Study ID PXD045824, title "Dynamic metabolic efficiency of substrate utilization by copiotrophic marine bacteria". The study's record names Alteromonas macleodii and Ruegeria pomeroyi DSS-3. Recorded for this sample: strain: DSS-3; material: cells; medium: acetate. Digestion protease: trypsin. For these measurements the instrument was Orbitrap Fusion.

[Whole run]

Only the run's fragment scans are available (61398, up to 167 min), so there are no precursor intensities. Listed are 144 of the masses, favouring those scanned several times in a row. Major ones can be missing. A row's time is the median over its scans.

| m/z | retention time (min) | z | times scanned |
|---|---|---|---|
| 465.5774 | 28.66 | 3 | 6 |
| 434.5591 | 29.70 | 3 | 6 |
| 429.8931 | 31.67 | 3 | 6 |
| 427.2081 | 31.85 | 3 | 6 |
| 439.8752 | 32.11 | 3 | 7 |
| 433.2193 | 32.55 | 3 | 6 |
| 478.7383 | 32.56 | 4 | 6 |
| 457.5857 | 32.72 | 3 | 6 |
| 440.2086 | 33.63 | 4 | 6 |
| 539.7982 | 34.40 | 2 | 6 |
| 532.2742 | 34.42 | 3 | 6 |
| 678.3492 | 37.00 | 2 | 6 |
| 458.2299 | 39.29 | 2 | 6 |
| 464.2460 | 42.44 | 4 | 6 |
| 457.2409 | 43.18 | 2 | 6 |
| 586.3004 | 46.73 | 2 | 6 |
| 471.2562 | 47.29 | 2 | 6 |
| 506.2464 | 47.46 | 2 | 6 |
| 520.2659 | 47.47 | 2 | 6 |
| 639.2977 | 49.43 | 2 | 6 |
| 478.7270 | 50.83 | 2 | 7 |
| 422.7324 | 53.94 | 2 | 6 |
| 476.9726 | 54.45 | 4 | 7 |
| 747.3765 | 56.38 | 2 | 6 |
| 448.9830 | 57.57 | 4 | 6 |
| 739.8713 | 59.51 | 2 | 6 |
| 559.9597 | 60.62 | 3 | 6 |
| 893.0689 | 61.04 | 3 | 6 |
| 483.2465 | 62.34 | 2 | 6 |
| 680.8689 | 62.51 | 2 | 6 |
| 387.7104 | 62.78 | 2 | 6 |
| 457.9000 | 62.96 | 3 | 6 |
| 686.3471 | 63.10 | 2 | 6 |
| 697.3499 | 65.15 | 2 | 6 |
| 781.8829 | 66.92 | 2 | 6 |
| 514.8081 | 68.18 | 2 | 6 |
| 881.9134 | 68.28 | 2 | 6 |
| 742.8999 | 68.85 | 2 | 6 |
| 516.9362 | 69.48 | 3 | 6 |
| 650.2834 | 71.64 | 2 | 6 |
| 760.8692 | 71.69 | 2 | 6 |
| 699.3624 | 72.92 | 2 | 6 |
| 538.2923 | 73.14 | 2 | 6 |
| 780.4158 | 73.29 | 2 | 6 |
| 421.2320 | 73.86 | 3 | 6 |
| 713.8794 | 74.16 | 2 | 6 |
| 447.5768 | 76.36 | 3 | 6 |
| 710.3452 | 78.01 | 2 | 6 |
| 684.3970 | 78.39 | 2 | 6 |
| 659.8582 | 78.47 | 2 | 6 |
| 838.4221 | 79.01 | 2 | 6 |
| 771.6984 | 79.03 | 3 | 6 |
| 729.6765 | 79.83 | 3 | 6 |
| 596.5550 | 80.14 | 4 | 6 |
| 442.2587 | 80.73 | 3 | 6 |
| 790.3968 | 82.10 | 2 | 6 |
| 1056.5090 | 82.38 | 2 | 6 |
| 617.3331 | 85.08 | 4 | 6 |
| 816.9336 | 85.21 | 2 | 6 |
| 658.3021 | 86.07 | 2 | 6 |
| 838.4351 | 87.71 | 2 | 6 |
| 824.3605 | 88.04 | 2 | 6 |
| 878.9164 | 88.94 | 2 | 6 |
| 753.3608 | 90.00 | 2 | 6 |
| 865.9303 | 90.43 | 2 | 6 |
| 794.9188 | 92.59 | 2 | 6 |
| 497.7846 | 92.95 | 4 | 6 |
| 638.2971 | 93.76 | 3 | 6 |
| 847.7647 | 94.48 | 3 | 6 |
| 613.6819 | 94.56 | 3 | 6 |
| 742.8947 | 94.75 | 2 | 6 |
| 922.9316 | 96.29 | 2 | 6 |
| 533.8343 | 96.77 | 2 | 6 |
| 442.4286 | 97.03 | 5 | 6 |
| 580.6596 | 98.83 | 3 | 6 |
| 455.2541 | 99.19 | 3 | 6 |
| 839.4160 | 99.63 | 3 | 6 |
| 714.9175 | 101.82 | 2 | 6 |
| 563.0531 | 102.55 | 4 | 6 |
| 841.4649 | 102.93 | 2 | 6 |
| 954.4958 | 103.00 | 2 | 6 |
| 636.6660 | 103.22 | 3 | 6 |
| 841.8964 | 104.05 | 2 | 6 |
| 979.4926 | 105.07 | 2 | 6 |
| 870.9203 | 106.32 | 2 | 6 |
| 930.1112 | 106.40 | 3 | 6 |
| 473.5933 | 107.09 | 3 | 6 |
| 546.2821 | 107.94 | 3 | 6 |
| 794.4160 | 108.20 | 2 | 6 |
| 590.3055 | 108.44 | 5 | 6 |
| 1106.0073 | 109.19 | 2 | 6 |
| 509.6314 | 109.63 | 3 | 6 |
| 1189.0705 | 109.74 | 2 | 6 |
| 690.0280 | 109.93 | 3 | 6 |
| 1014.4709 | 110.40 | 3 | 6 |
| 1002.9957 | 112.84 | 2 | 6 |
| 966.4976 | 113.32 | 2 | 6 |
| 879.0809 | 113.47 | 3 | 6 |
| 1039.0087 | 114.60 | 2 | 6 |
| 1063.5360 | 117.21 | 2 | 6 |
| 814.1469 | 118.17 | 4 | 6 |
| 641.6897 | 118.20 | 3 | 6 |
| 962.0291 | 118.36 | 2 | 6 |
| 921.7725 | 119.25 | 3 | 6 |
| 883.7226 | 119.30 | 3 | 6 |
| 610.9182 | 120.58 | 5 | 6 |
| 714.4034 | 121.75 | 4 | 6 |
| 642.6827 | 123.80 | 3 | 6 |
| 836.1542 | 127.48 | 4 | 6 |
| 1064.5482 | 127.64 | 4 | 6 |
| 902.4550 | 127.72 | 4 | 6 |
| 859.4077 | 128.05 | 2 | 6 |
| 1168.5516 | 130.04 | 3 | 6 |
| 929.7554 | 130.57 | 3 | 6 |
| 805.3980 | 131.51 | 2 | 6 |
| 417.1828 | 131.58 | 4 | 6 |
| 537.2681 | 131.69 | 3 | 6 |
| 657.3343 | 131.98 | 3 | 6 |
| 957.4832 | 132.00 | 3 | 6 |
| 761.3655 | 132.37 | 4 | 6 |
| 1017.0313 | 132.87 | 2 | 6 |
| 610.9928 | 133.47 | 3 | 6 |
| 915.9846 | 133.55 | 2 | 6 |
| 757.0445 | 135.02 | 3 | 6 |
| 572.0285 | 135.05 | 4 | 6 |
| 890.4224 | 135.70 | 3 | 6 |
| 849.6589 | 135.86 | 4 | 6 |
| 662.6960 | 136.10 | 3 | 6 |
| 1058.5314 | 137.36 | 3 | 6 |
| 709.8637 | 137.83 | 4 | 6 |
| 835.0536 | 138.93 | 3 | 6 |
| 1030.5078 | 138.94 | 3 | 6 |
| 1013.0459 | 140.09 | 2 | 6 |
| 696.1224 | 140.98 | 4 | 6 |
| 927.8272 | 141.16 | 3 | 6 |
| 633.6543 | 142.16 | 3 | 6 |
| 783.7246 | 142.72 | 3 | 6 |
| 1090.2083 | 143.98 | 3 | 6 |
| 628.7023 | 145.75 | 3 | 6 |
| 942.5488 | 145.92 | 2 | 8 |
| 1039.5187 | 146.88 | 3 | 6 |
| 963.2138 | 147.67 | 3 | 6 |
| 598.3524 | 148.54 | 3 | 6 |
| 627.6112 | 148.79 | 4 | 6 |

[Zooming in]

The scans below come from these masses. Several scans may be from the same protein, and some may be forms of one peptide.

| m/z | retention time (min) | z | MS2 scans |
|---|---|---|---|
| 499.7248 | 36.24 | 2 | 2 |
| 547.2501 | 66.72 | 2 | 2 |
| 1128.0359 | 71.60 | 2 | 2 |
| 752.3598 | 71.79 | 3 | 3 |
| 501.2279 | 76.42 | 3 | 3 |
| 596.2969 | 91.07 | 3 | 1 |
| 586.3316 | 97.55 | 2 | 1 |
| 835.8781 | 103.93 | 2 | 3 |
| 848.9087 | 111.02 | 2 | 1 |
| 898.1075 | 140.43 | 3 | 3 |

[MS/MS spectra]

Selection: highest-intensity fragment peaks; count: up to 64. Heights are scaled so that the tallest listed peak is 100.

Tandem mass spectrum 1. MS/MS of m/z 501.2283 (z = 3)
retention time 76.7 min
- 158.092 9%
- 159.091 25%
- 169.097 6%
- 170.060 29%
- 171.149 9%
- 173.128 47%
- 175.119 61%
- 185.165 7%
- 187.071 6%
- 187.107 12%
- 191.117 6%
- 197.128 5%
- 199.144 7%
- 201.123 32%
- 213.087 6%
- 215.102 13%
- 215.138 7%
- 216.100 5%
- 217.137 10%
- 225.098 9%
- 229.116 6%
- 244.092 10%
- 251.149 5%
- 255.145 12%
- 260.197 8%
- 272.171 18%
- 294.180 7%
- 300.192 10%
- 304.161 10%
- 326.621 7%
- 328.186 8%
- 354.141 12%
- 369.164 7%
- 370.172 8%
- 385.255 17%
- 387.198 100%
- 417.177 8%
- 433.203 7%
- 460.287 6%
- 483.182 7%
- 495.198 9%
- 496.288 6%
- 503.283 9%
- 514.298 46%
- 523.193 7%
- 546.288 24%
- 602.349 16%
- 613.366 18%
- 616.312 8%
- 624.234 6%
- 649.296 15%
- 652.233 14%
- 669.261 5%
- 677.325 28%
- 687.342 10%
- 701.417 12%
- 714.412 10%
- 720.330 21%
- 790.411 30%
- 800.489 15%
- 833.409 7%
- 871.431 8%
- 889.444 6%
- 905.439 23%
Peak labels: 158.09 y1-NH3; 159.09 immonium W; 175.12 y1; 354.14 internal ESH; 370.17 y3-NH3; 387.20 y3; 483.18 internal ESHE; 649.30 y5; 669.26 b5; 720.33 y6; 833.41 y7
Match: WESHEIAFDPDR (prob. 90%)

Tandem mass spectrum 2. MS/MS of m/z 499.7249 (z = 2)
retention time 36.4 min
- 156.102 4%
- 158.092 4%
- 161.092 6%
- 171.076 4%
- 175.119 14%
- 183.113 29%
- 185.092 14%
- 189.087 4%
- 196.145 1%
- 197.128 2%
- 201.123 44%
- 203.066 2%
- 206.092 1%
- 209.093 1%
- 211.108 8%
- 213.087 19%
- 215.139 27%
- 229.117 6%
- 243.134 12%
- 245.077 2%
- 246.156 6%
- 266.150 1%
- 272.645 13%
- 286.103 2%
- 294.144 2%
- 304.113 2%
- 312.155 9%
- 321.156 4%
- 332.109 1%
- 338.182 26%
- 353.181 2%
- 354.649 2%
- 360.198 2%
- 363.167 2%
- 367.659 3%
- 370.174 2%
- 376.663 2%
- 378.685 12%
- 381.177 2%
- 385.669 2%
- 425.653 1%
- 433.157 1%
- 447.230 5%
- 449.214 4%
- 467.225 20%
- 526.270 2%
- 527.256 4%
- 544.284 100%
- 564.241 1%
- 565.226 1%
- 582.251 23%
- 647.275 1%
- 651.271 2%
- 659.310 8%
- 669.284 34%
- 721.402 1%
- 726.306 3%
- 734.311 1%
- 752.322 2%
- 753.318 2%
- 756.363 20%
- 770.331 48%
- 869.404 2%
Peak labels: 158.09 y1-NH3; 161.09 internal TS-CO; 171.08 internal TS-H2O; 175.12 y1; 189.09 internal TS; 201.12 a2; 203.07 internal SD; 211.11 b2-H2O; 229.12 b2; 245.08 internal DE; 286.10 internal TSD-H2O; 304.11 internal TSD; 312.16 b3-H2O; 321.16 y2-NH3; 332.11 internal SDE; 338.18 y2; 376.66 y6-H2O^2; 385.67 y6^2; 433.16 internal TSDE; 449.21 y3-H2O; 467.23 y3; 564.24 y4-H2O; 565.23 y4-NH3; 582.25 y4; 651.27 y5-H2O; 669.28 y5; 752.32 y6-H2O; 770.33 y6; 869.40 y7
Match: EVTSDEYR (prob. 99%)
Probably co-isolated: IEPDPSNAR, 2+, precursor 499.75. Ions: 243.13 b2; 246.16 y2; 360.20 y3; 447.23 y4; 544.28 y5; 659.31 y6; 756.36 y7

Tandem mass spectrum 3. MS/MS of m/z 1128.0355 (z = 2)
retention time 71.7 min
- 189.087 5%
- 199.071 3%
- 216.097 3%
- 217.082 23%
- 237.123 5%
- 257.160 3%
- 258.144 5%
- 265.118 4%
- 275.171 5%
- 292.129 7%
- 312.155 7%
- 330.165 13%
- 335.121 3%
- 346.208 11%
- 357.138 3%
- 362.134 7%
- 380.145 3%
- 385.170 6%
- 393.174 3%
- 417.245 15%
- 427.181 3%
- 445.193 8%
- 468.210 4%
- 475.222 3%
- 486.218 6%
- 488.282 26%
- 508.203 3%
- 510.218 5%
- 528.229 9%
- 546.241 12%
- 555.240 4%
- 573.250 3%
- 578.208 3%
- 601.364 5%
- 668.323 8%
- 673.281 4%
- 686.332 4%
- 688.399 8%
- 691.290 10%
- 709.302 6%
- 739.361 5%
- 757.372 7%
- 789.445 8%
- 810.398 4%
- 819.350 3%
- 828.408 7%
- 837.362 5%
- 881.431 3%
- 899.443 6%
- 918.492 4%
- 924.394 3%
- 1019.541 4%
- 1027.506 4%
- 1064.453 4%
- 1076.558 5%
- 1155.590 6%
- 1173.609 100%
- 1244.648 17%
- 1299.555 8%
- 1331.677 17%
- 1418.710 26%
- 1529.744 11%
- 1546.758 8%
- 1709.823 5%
Peak labels: 189.09 a2; 199.07 b2-H2O; 216.10 internal QS; 217.08 b2; 237.12 internal TY-CO; 257.16 y2-H2O; 258.14 y2-NH3; 265.12 internal TY; 275.17 y2; 292.13 internal YQ; 312.16 b3-H2O; 330.17 b3; 346.21 y3; 362.13 internal DTY-H2O; 380.15 internal DTY; 385.17 internal PGTE; 393.17 internal TYQ; 417.25 y4; 427.18 b4-H2O; 445.19 b4; 486.22 internal PGTET; 488.28 y5; 508.20 internal DTYQ; 528.23 b5-H2O; 546.24 b5; 573.25 internal PGTETS; 601.36 y6; 688.40 y7; 691.29 b6-H2O; 709.30 b6; 789.45 y8; 819.35 b7-H2O; 837.36 b7; 918.49 y9; 924.39 b8; 1019.54 y10; 1064.45 b10-H2O; 1076.56 y11; 1155.59 y12-H2O; 1173.61 y12; 1244.65 y13; 1331.68 y14; 1418.71 y15; 1529.74 y16-NH3; 1546.76 y16; 1709.82 y17
Match: SELDTYQSSAPGTETSIAAAQK (prob. 99%)

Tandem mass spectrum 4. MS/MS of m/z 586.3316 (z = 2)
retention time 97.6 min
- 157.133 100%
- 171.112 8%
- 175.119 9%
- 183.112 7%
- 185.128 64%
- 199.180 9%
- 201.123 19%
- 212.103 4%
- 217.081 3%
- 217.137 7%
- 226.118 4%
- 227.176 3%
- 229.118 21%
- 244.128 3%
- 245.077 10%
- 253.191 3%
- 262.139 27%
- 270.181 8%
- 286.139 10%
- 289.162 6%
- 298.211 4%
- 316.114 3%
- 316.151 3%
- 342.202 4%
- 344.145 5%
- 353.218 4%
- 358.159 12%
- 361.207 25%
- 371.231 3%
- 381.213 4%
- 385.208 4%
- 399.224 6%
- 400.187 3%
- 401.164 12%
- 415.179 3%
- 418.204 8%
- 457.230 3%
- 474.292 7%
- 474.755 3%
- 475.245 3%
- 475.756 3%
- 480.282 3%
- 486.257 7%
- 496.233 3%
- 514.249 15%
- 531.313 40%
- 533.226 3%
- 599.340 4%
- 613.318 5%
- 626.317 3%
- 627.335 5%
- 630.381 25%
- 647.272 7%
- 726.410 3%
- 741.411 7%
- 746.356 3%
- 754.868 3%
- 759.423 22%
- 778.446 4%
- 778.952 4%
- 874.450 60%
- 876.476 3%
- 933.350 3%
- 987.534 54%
Peak labels: 157.13 a2; 171.11 internal GL; 185.13 b2; 199.18 internal LL-CO; 201.12 internal LD-CO; 217.08 internal DE-CO; 227.18 internal LL; 229.12 internal LD; 244.13 y2-H2O; 245.08 internal DE; 262.14 y2; 270.18 internal VGL; 286.14 internal EVG; 298.21 b3; 342.20 internal LLD; 344.15 internal DEV; 358.16 internal LDE; 361.21 y3; 385.21 internal GLVD; 399.22 internal EVGL; 401.16 internal DEVG; 457.23 internal LDEV; 474.29 y4; 531.31 y5; 630.38 y6; 741.41 y7-H2O; 759.42 y7; 874.45 y8; 987.53 y9
Match: ALLDEVGLVDK (prob. 99%)

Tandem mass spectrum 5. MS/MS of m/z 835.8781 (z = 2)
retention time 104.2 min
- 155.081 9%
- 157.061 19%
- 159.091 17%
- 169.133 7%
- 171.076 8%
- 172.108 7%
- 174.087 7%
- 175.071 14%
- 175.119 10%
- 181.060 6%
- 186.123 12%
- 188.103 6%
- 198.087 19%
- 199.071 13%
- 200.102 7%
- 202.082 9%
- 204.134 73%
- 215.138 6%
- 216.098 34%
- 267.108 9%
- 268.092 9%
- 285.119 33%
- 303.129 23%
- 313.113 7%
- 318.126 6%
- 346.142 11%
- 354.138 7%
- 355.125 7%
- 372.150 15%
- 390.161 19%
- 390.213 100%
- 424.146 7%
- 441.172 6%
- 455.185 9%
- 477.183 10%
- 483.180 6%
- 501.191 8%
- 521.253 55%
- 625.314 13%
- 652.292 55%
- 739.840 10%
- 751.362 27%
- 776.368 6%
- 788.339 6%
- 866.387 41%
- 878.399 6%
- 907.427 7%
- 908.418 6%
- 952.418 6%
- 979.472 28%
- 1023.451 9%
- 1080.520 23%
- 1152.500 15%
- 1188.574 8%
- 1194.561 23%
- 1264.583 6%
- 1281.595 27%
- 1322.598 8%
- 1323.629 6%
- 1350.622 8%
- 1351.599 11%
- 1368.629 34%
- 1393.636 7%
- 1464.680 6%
Peak labels: 157.06 b2-H2O; 159.09 immonium W; 174.09 internal SN-CO; 175.07 b2; 186.12 y2-H2O; 188.10 internal SQ-CO; 198.09 internal SQ-H2O; 202.08 internal SN; 204.13 y2; 215.14 internal TL; 216.10 internal SQ; 285.12 b3-H2O; 303.13 b3; 318.13 internal MW; 346.14 internal DVM; 372.15 b4-H2O; 390.16 b4; 390.21 y3; 477.18 internal DVMM; 521.25 y4; 652.29 y5; 739.84 y13-H2O^2; 751.36 y6; 788.34 b8-NH3; 866.39 y7; 979.47 y8; 1080.52 y9; 1194.56 y10; 1281.60 y11; 1350.62 y12-H2O; 1351.60 y12-NH3; 1368.63 y12
Match: SSQSSNTLDVMMWGK (prob. 99%)
Probably co-isolated: QASNAGPVAELAAAVEADPDNHQAR, 3+, precursor 834.74. Ions: 175.12 y1; 200.10 b2; 625.31 y5; 952.42 y8; 1152.50 y10; 1322.60 y12; 1393.64 y13; 1464.68 y14

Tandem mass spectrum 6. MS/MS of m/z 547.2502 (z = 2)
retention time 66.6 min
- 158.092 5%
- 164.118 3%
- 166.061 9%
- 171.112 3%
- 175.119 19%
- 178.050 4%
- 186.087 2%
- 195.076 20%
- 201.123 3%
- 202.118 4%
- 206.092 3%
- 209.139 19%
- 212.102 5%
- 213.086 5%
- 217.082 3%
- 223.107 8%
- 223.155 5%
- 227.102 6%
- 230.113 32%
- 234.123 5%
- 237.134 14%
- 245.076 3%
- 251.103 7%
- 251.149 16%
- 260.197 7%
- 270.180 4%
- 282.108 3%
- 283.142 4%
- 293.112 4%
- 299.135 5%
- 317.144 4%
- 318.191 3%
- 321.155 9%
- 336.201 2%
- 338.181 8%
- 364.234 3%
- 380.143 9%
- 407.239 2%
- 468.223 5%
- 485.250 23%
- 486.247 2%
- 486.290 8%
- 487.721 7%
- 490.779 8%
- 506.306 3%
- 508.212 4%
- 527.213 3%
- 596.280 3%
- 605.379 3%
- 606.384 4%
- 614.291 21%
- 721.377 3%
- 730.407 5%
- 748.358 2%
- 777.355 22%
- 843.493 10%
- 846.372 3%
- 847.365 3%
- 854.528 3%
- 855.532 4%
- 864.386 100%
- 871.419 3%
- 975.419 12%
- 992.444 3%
Peak labels: 158.09 y1-NH3; 175.12 y1; 202.12 a2; 212.10 b2-H2O; 213.09 b2-NH3; 223.11 internal SY-CO; 230.11 b2; 251.10 internal SY; 293.11 internal YE; 299.14 b3-H2O; 317.14 b3; 321.16 y2-NH3; 338.18 y2; 380.14 internal SYE; 468.22 y3-NH3; 485.25 y3; 487.72 y7-H2O^2; 527.21 internal SYEF; 596.28 y4-H2O; 614.29 y4; 777.36 y5; 846.37 y6-H2O; 847.37 y6-NH3; 864.39 y6; 975.42 y7-NH3; 992.44 y7
Match: TQSYEFYR (prob. 99%)
Probably co-isolated: HVVAVVPEIK, 2+, precursor 545.83. Ions: 237.13 b2; 260.20 y2; 336.20 b3; 407.24 b4; 486.29 y4; 506.31 b5; 605.38 b6; 854.53 y8

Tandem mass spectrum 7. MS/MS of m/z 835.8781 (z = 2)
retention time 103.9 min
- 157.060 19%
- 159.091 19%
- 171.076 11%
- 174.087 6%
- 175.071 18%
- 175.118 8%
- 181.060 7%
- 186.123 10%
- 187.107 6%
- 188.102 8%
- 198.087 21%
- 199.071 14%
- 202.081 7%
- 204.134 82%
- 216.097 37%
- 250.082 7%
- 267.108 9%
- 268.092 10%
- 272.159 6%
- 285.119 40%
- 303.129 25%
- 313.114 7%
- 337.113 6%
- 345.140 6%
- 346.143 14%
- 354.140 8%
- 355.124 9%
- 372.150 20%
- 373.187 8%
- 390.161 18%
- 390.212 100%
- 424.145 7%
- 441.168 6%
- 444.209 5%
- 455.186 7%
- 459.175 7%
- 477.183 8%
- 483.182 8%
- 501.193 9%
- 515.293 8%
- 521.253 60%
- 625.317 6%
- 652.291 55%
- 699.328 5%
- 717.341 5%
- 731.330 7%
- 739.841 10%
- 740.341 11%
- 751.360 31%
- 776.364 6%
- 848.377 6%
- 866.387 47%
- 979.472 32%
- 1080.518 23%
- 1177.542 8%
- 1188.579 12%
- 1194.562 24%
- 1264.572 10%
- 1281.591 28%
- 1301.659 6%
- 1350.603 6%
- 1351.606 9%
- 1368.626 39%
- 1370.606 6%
The same precursor as scan 5 and at about the same time. Shared peaks include scan 5's y5, y6, y7, y8, y9, y10, y11 and y12.
Peak labels: 157.06 b2-H2O; 159.09 immonium W; 174.09 internal SN-CO; 175.07 b2; 186.12 y2-H2O; 187.11 y2-NH3; 188.10 internal SQ-CO; 198.09 internal SQ-H2O; 202.08 internal SN; 204.13 y2; 216.10 internal SQ; 285.12 b3-H2O; 303.13 b3; 346.14 internal DVM; 372.15 b4-H2O; 373.19 y3-NH3; 390.16 b4; 390.21 y3; 444.21 internal NTLD; 477.18 internal DVMM; 521.25 y4; 652.29 y5; 739.84 y13-H2O^2; 740.34 y13-H2O^2 iso1; 751.36 y6; 848.38 y7-H2O; 866.39 y7; 979.47 y8; 1080.52 y9; 1177.54 y10-NH3; 1194.56 y10; 1264.57 y11-NH3; 1281.59 y11; 1350.60 y12-H2O; 1351.61 y12-NH3; 1368.63 y12
Match: SSQSSNTLDVMMWGK (prob. 99%)

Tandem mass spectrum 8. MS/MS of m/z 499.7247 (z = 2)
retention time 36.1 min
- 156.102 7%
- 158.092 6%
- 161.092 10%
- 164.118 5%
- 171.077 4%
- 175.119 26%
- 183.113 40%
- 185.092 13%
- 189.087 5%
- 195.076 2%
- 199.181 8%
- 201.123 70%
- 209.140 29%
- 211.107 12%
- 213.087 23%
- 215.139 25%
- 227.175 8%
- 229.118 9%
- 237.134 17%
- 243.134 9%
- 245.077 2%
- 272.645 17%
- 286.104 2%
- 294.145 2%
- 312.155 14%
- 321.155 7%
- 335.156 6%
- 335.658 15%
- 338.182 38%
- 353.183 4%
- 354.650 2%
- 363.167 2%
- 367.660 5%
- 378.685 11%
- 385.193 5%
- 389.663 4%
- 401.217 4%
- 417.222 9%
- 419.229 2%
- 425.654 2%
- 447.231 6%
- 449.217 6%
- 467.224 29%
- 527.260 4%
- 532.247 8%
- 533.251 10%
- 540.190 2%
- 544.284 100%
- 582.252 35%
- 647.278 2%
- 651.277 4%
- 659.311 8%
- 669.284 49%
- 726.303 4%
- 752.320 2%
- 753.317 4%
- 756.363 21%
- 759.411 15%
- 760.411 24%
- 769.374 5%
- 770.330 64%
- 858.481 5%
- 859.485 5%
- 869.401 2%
The same precursor as scan 2 and at about the same time. Shared peaks include scan 2's b2, y1, y2, y3, y4, y5, y6 and y7.
Peak labels: 158.09 y1-NH3; 161.09 internal TS-CO; 171.08 internal TS-H2O; 175.12 y1; 189.09 internal TS; 201.12 a2; 211.11 b2-H2O; 229.12 b2; 245.08 internal DE; 312.16 b3-H2O; 321.16 y2-NH3; 338.18 y2; 449.22 y3-H2O; 467.22 y3; 582.25 y4; 651.28 y5-H2O; 669.28 y5; 752.32 y6-H2O; 770.33 y6; 869.40 y7
Match: EVTSDEYR (prob. 99%)
Probably co-isolated: IEPDPSNAR, 2+, precursor 499.75. Ions: 243.13 b2; 447.23 y4; 544.28 y5; 659.31 y6; 756.36 y7

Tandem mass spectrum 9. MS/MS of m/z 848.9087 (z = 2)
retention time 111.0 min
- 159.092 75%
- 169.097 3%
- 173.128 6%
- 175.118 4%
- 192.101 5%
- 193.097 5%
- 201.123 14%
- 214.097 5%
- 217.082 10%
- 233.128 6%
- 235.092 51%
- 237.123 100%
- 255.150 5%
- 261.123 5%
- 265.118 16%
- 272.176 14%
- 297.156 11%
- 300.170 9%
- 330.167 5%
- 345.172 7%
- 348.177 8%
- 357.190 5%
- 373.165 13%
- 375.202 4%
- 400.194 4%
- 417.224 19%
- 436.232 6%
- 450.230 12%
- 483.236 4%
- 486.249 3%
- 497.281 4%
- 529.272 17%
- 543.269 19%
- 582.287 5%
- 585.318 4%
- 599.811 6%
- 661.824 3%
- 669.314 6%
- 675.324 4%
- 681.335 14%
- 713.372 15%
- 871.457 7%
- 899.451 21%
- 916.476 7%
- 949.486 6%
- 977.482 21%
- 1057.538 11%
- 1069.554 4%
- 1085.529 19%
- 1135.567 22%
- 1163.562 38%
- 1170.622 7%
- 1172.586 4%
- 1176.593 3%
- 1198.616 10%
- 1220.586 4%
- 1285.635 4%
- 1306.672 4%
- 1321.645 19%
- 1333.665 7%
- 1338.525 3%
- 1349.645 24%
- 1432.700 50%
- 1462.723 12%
Peak labels: 159.09 immonium W; 169.10 internal PA; 173.13 internal LS-CO; 201.12 internal LS; 217.08 y2-H2O; 233.13 internal YP-CO; 235.09 y2; 237.12 a2; 261.12 internal YP; 265.12 b2; 272.18 internal WL-CO; 297.16 internal PAQ; 300.17 internal WL; 330.17 y3-H2O; 345.17 internal WW-CO; 348.18 y3; 373.17 internal WW; 417.22 internal PYR; 483.24 internal PAQW; 486.25 internal WWL; 582.29 b9^2; 585.32 internal PYRPA; 669.31 internal PAQWW; 675.32 b10^2; 681.34 b5; 713.37 internal PYRPAQ; 949.49 a8; 977.48 b8; 1135.57 a9; 1163.56 b9; 1172.59 y9; 1321.65 a10; 1349.65 b10; 1432.70 y11; 1462.72 b11
Match: TYPYRPAQWWLSE (prob. 99%)

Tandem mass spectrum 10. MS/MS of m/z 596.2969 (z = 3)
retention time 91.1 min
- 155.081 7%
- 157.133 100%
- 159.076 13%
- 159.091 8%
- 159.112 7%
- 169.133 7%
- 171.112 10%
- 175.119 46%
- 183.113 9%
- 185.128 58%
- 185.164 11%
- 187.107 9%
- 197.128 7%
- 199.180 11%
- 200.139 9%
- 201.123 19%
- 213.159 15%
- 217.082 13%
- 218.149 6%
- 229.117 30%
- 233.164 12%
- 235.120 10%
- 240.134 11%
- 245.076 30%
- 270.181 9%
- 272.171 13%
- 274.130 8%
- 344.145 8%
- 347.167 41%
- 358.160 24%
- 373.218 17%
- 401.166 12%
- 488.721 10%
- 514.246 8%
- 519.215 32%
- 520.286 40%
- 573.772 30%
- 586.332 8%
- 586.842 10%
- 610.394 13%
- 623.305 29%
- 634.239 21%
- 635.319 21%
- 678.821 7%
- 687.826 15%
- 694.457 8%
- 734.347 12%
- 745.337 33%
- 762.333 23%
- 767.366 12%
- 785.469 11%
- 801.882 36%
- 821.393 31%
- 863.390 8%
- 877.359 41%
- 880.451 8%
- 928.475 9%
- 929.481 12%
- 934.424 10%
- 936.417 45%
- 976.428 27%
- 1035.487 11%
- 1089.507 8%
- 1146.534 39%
Relative to scan 4, the neutral mass is about 615.22 Da heavier. Shared peaks include that scan's b2. Moved by the same mass: scan 4's y2 to 877.36 (y8 here), y3 to 976.43 (y9 here), y4 to 1089.51 (y10 here), y5 to 1146.53 (y11 here).
Peak labels: 157.13 a2; 171.11 internal GL; 175.12 y1; 185.13 b2; 185.16 internal LV-CO; 201.12 internal LD-CO; 213.16 internal LV; 217.08 internal DE-CO; 229.12 internal LD; 245.08 internal DE; 270.18 internal VGL; 344.15 internal DEV; 347.17 y3; 358.16 internal LDE; 401.17 internal DEVG; 488.72 y9^2; 519.22 y5; 573.77 y11^2; 623.31 y12^2; 634.24 y6; 678.82 y13-H2O^2; 687.83 y13^2; 745.34 y14^2; 762.33 y7; 801.88 y15^2; 877.36 y8; 976.43 y9; 1089.51 y10; 1146.53 y11
Match: ALLDEVGLVDKDGDGDR (prob. 99%)
Probably co-isolated: ASVDWDFPTR, 2+, precursor 597.28. Ions: 159.08 b2; 373.22 y3; 520.29 y4; 821.39 y6; 936.42 y7; 1035.49 y8

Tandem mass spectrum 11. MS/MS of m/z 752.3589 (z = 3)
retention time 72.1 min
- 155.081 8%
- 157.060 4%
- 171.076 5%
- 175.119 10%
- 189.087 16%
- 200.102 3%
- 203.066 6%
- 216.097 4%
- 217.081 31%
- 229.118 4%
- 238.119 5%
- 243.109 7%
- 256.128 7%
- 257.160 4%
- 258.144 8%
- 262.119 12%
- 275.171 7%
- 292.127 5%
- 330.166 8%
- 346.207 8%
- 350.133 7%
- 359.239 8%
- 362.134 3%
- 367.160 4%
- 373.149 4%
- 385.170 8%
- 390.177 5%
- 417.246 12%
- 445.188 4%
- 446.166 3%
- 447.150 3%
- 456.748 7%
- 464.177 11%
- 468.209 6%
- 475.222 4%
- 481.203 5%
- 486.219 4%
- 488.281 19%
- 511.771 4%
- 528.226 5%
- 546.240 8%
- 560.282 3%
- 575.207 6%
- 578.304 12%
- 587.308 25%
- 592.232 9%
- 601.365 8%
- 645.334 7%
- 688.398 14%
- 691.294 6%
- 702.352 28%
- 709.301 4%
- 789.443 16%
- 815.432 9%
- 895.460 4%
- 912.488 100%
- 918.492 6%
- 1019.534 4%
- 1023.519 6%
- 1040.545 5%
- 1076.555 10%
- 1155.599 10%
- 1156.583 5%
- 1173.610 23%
The same neutral mass as scan 3, in a different charge state and at about the same time. Recurring here: that scan's y5, y6, y7, y8, y9, y10, y11 and y12.
Peak labels: 155.08 internal PG; 189.09 a2; 200.10 internal AQ; 216.10 internal QS; 217.08 b2; 229.12 internal LD; 238.12 internal SAP-H2O; 256.13 internal SAP; 257.16 y2-H2O; 258.14 y2-NH3; 275.17 y2; 292.13 internal YQ; 330.17 b3; 346.21 y3; 385.17 internal PGTE; 417.25 y4; 445.19 b4; 486.22 internal PGTET; 488.28 y5; 528.23 b5-H2O; 546.24 b5; 578.30 y12-H2O^2; 587.31 y12^2; 601.37 y6; 688.40 y7; 691.29 b6-H2O; 709.30 b6; 789.44 y8; 918.49 y9; 1019.53 y10; 1076.56 y11; 1155.60 y12-H2O; 1156.58 y12-NH3; 1173.61 y12
Match: SELDTYQSSAPGTETSIAAAQK (prob. 99%)

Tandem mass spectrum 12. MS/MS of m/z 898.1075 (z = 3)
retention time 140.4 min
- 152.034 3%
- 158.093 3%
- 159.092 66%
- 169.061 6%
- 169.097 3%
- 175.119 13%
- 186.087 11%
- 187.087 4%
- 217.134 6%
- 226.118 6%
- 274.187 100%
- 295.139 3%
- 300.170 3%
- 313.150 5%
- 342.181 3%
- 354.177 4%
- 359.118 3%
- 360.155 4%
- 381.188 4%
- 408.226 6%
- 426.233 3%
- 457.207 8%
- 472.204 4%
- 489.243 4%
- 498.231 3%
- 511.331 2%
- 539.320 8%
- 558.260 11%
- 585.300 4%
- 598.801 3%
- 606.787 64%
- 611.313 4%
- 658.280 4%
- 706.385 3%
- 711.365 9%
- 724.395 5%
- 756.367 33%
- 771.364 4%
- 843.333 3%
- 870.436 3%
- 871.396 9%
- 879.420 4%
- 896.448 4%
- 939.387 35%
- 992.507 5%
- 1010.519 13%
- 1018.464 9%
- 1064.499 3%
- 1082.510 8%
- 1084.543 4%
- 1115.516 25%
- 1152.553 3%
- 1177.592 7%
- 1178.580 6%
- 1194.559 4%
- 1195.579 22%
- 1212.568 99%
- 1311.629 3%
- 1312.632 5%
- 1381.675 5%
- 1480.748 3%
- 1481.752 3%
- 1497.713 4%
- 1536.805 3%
Peak labels: 158.09 a2; 159.09 immonium W; 169.06 b2-NH3; 169.10 internal PA; 175.12 y1; 186.09 b2; 226.12 internal QP; 274.19 y2; 300.17 internal IW; 313.15 internal PAGS; 342.18 internal PPF; 354.18 b4; 359.12 internal GDGE; 360.16 internal PFD; 426.23 internal PAGSI; 457.21 internal PPFD; 498.23 b6; 539.32 internal PAGSIL; 558.26 y9^2; 606.79 y10^2; 611.31 b7; 706.39 b8-H2O; 724.40 b8; 756.37 y6; 871.40 y7; 879.42 b10-NH3; 896.45 b10; 1018.46 y8; 1064.50 b12-H2O; 1082.51 b12; 1115.52 y9; 1177.59 b13-H2O; 1178.58 b13-NH3; 1194.56 y10-H2O; 1212.57 y10; 1311.63 y11; 1381.68 b14; 1480.75 b15; 1481.75 b15 iso1; 1497.71 y12
Match: GQPAGSILGDGEIWVPPFDGYFDVR (prob. 99%)

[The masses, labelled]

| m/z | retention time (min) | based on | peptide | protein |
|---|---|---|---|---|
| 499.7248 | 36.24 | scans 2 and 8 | EVTSDEYR | Oligopeptide ABC transporter, periplasmic oligopeptide-binding protein (Q5LVJ5) |
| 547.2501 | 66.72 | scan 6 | TQSYEFYR | Oligopeptide ABC transporter, periplasmic oligopeptide-binding protein (Q5LVJ5) |
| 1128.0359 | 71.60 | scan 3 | SELDTYQSSAPGTETSIAAAQK | Oligopeptide ABC transporter, periplasmic oligopeptide-binding protein (Q5LVJ5) |
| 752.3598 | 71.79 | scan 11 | SELDTYQSSAPGTETSIAAAQK | Oligopeptide ABC transporter, periplasmic oligopeptide-binding protein (Q5LVJ5) |
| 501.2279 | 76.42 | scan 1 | WESHEIAFDPDR | Oligopeptide ABC transporter, periplasmic oligopeptide-binding protein (Q5LVJ5) |
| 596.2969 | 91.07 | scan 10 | ALLDEVGLVDKDGDGDR | Oligopeptide ABC transporter, periplasmic oligopeptide-binding protein (Q5LVJ5) |
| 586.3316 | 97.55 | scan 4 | ALLDEVGLVDK | Oligopeptide ABC transporter, periplasmic oligopeptide-binding protein (Q5LVJ5) |
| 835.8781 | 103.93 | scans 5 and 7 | SSQSSNTLDVMMWGK | Oligopeptide ABC transporter, periplasmic oligopeptide-binding protein (Q5LVJ5) |
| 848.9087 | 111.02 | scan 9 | TYPYRPAQWWLSE | Oligopeptide ABC transporter, periplasmic oligopeptide-binding protein (Q5LVJ5) |
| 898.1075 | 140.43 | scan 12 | GQPAGSILGDGEIWVPPFDGYFDVR | Oligopeptide ABC transporter, periplasmic oligopeptide-binding protein (Q5LVJ5) |

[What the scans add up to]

- Scans 1, 2, 3, 4, 5, 6, 7, 8, 9, 10, 11 and 12: 9 peptides of Oligopeptide ABC transporter, periplasmic oligopeptide-binding protein (SPO0706, Q5LVJ5). These scans cover residues 456-467, 470-486, 528-575, 603-624 and 659-679 of its 679 residues.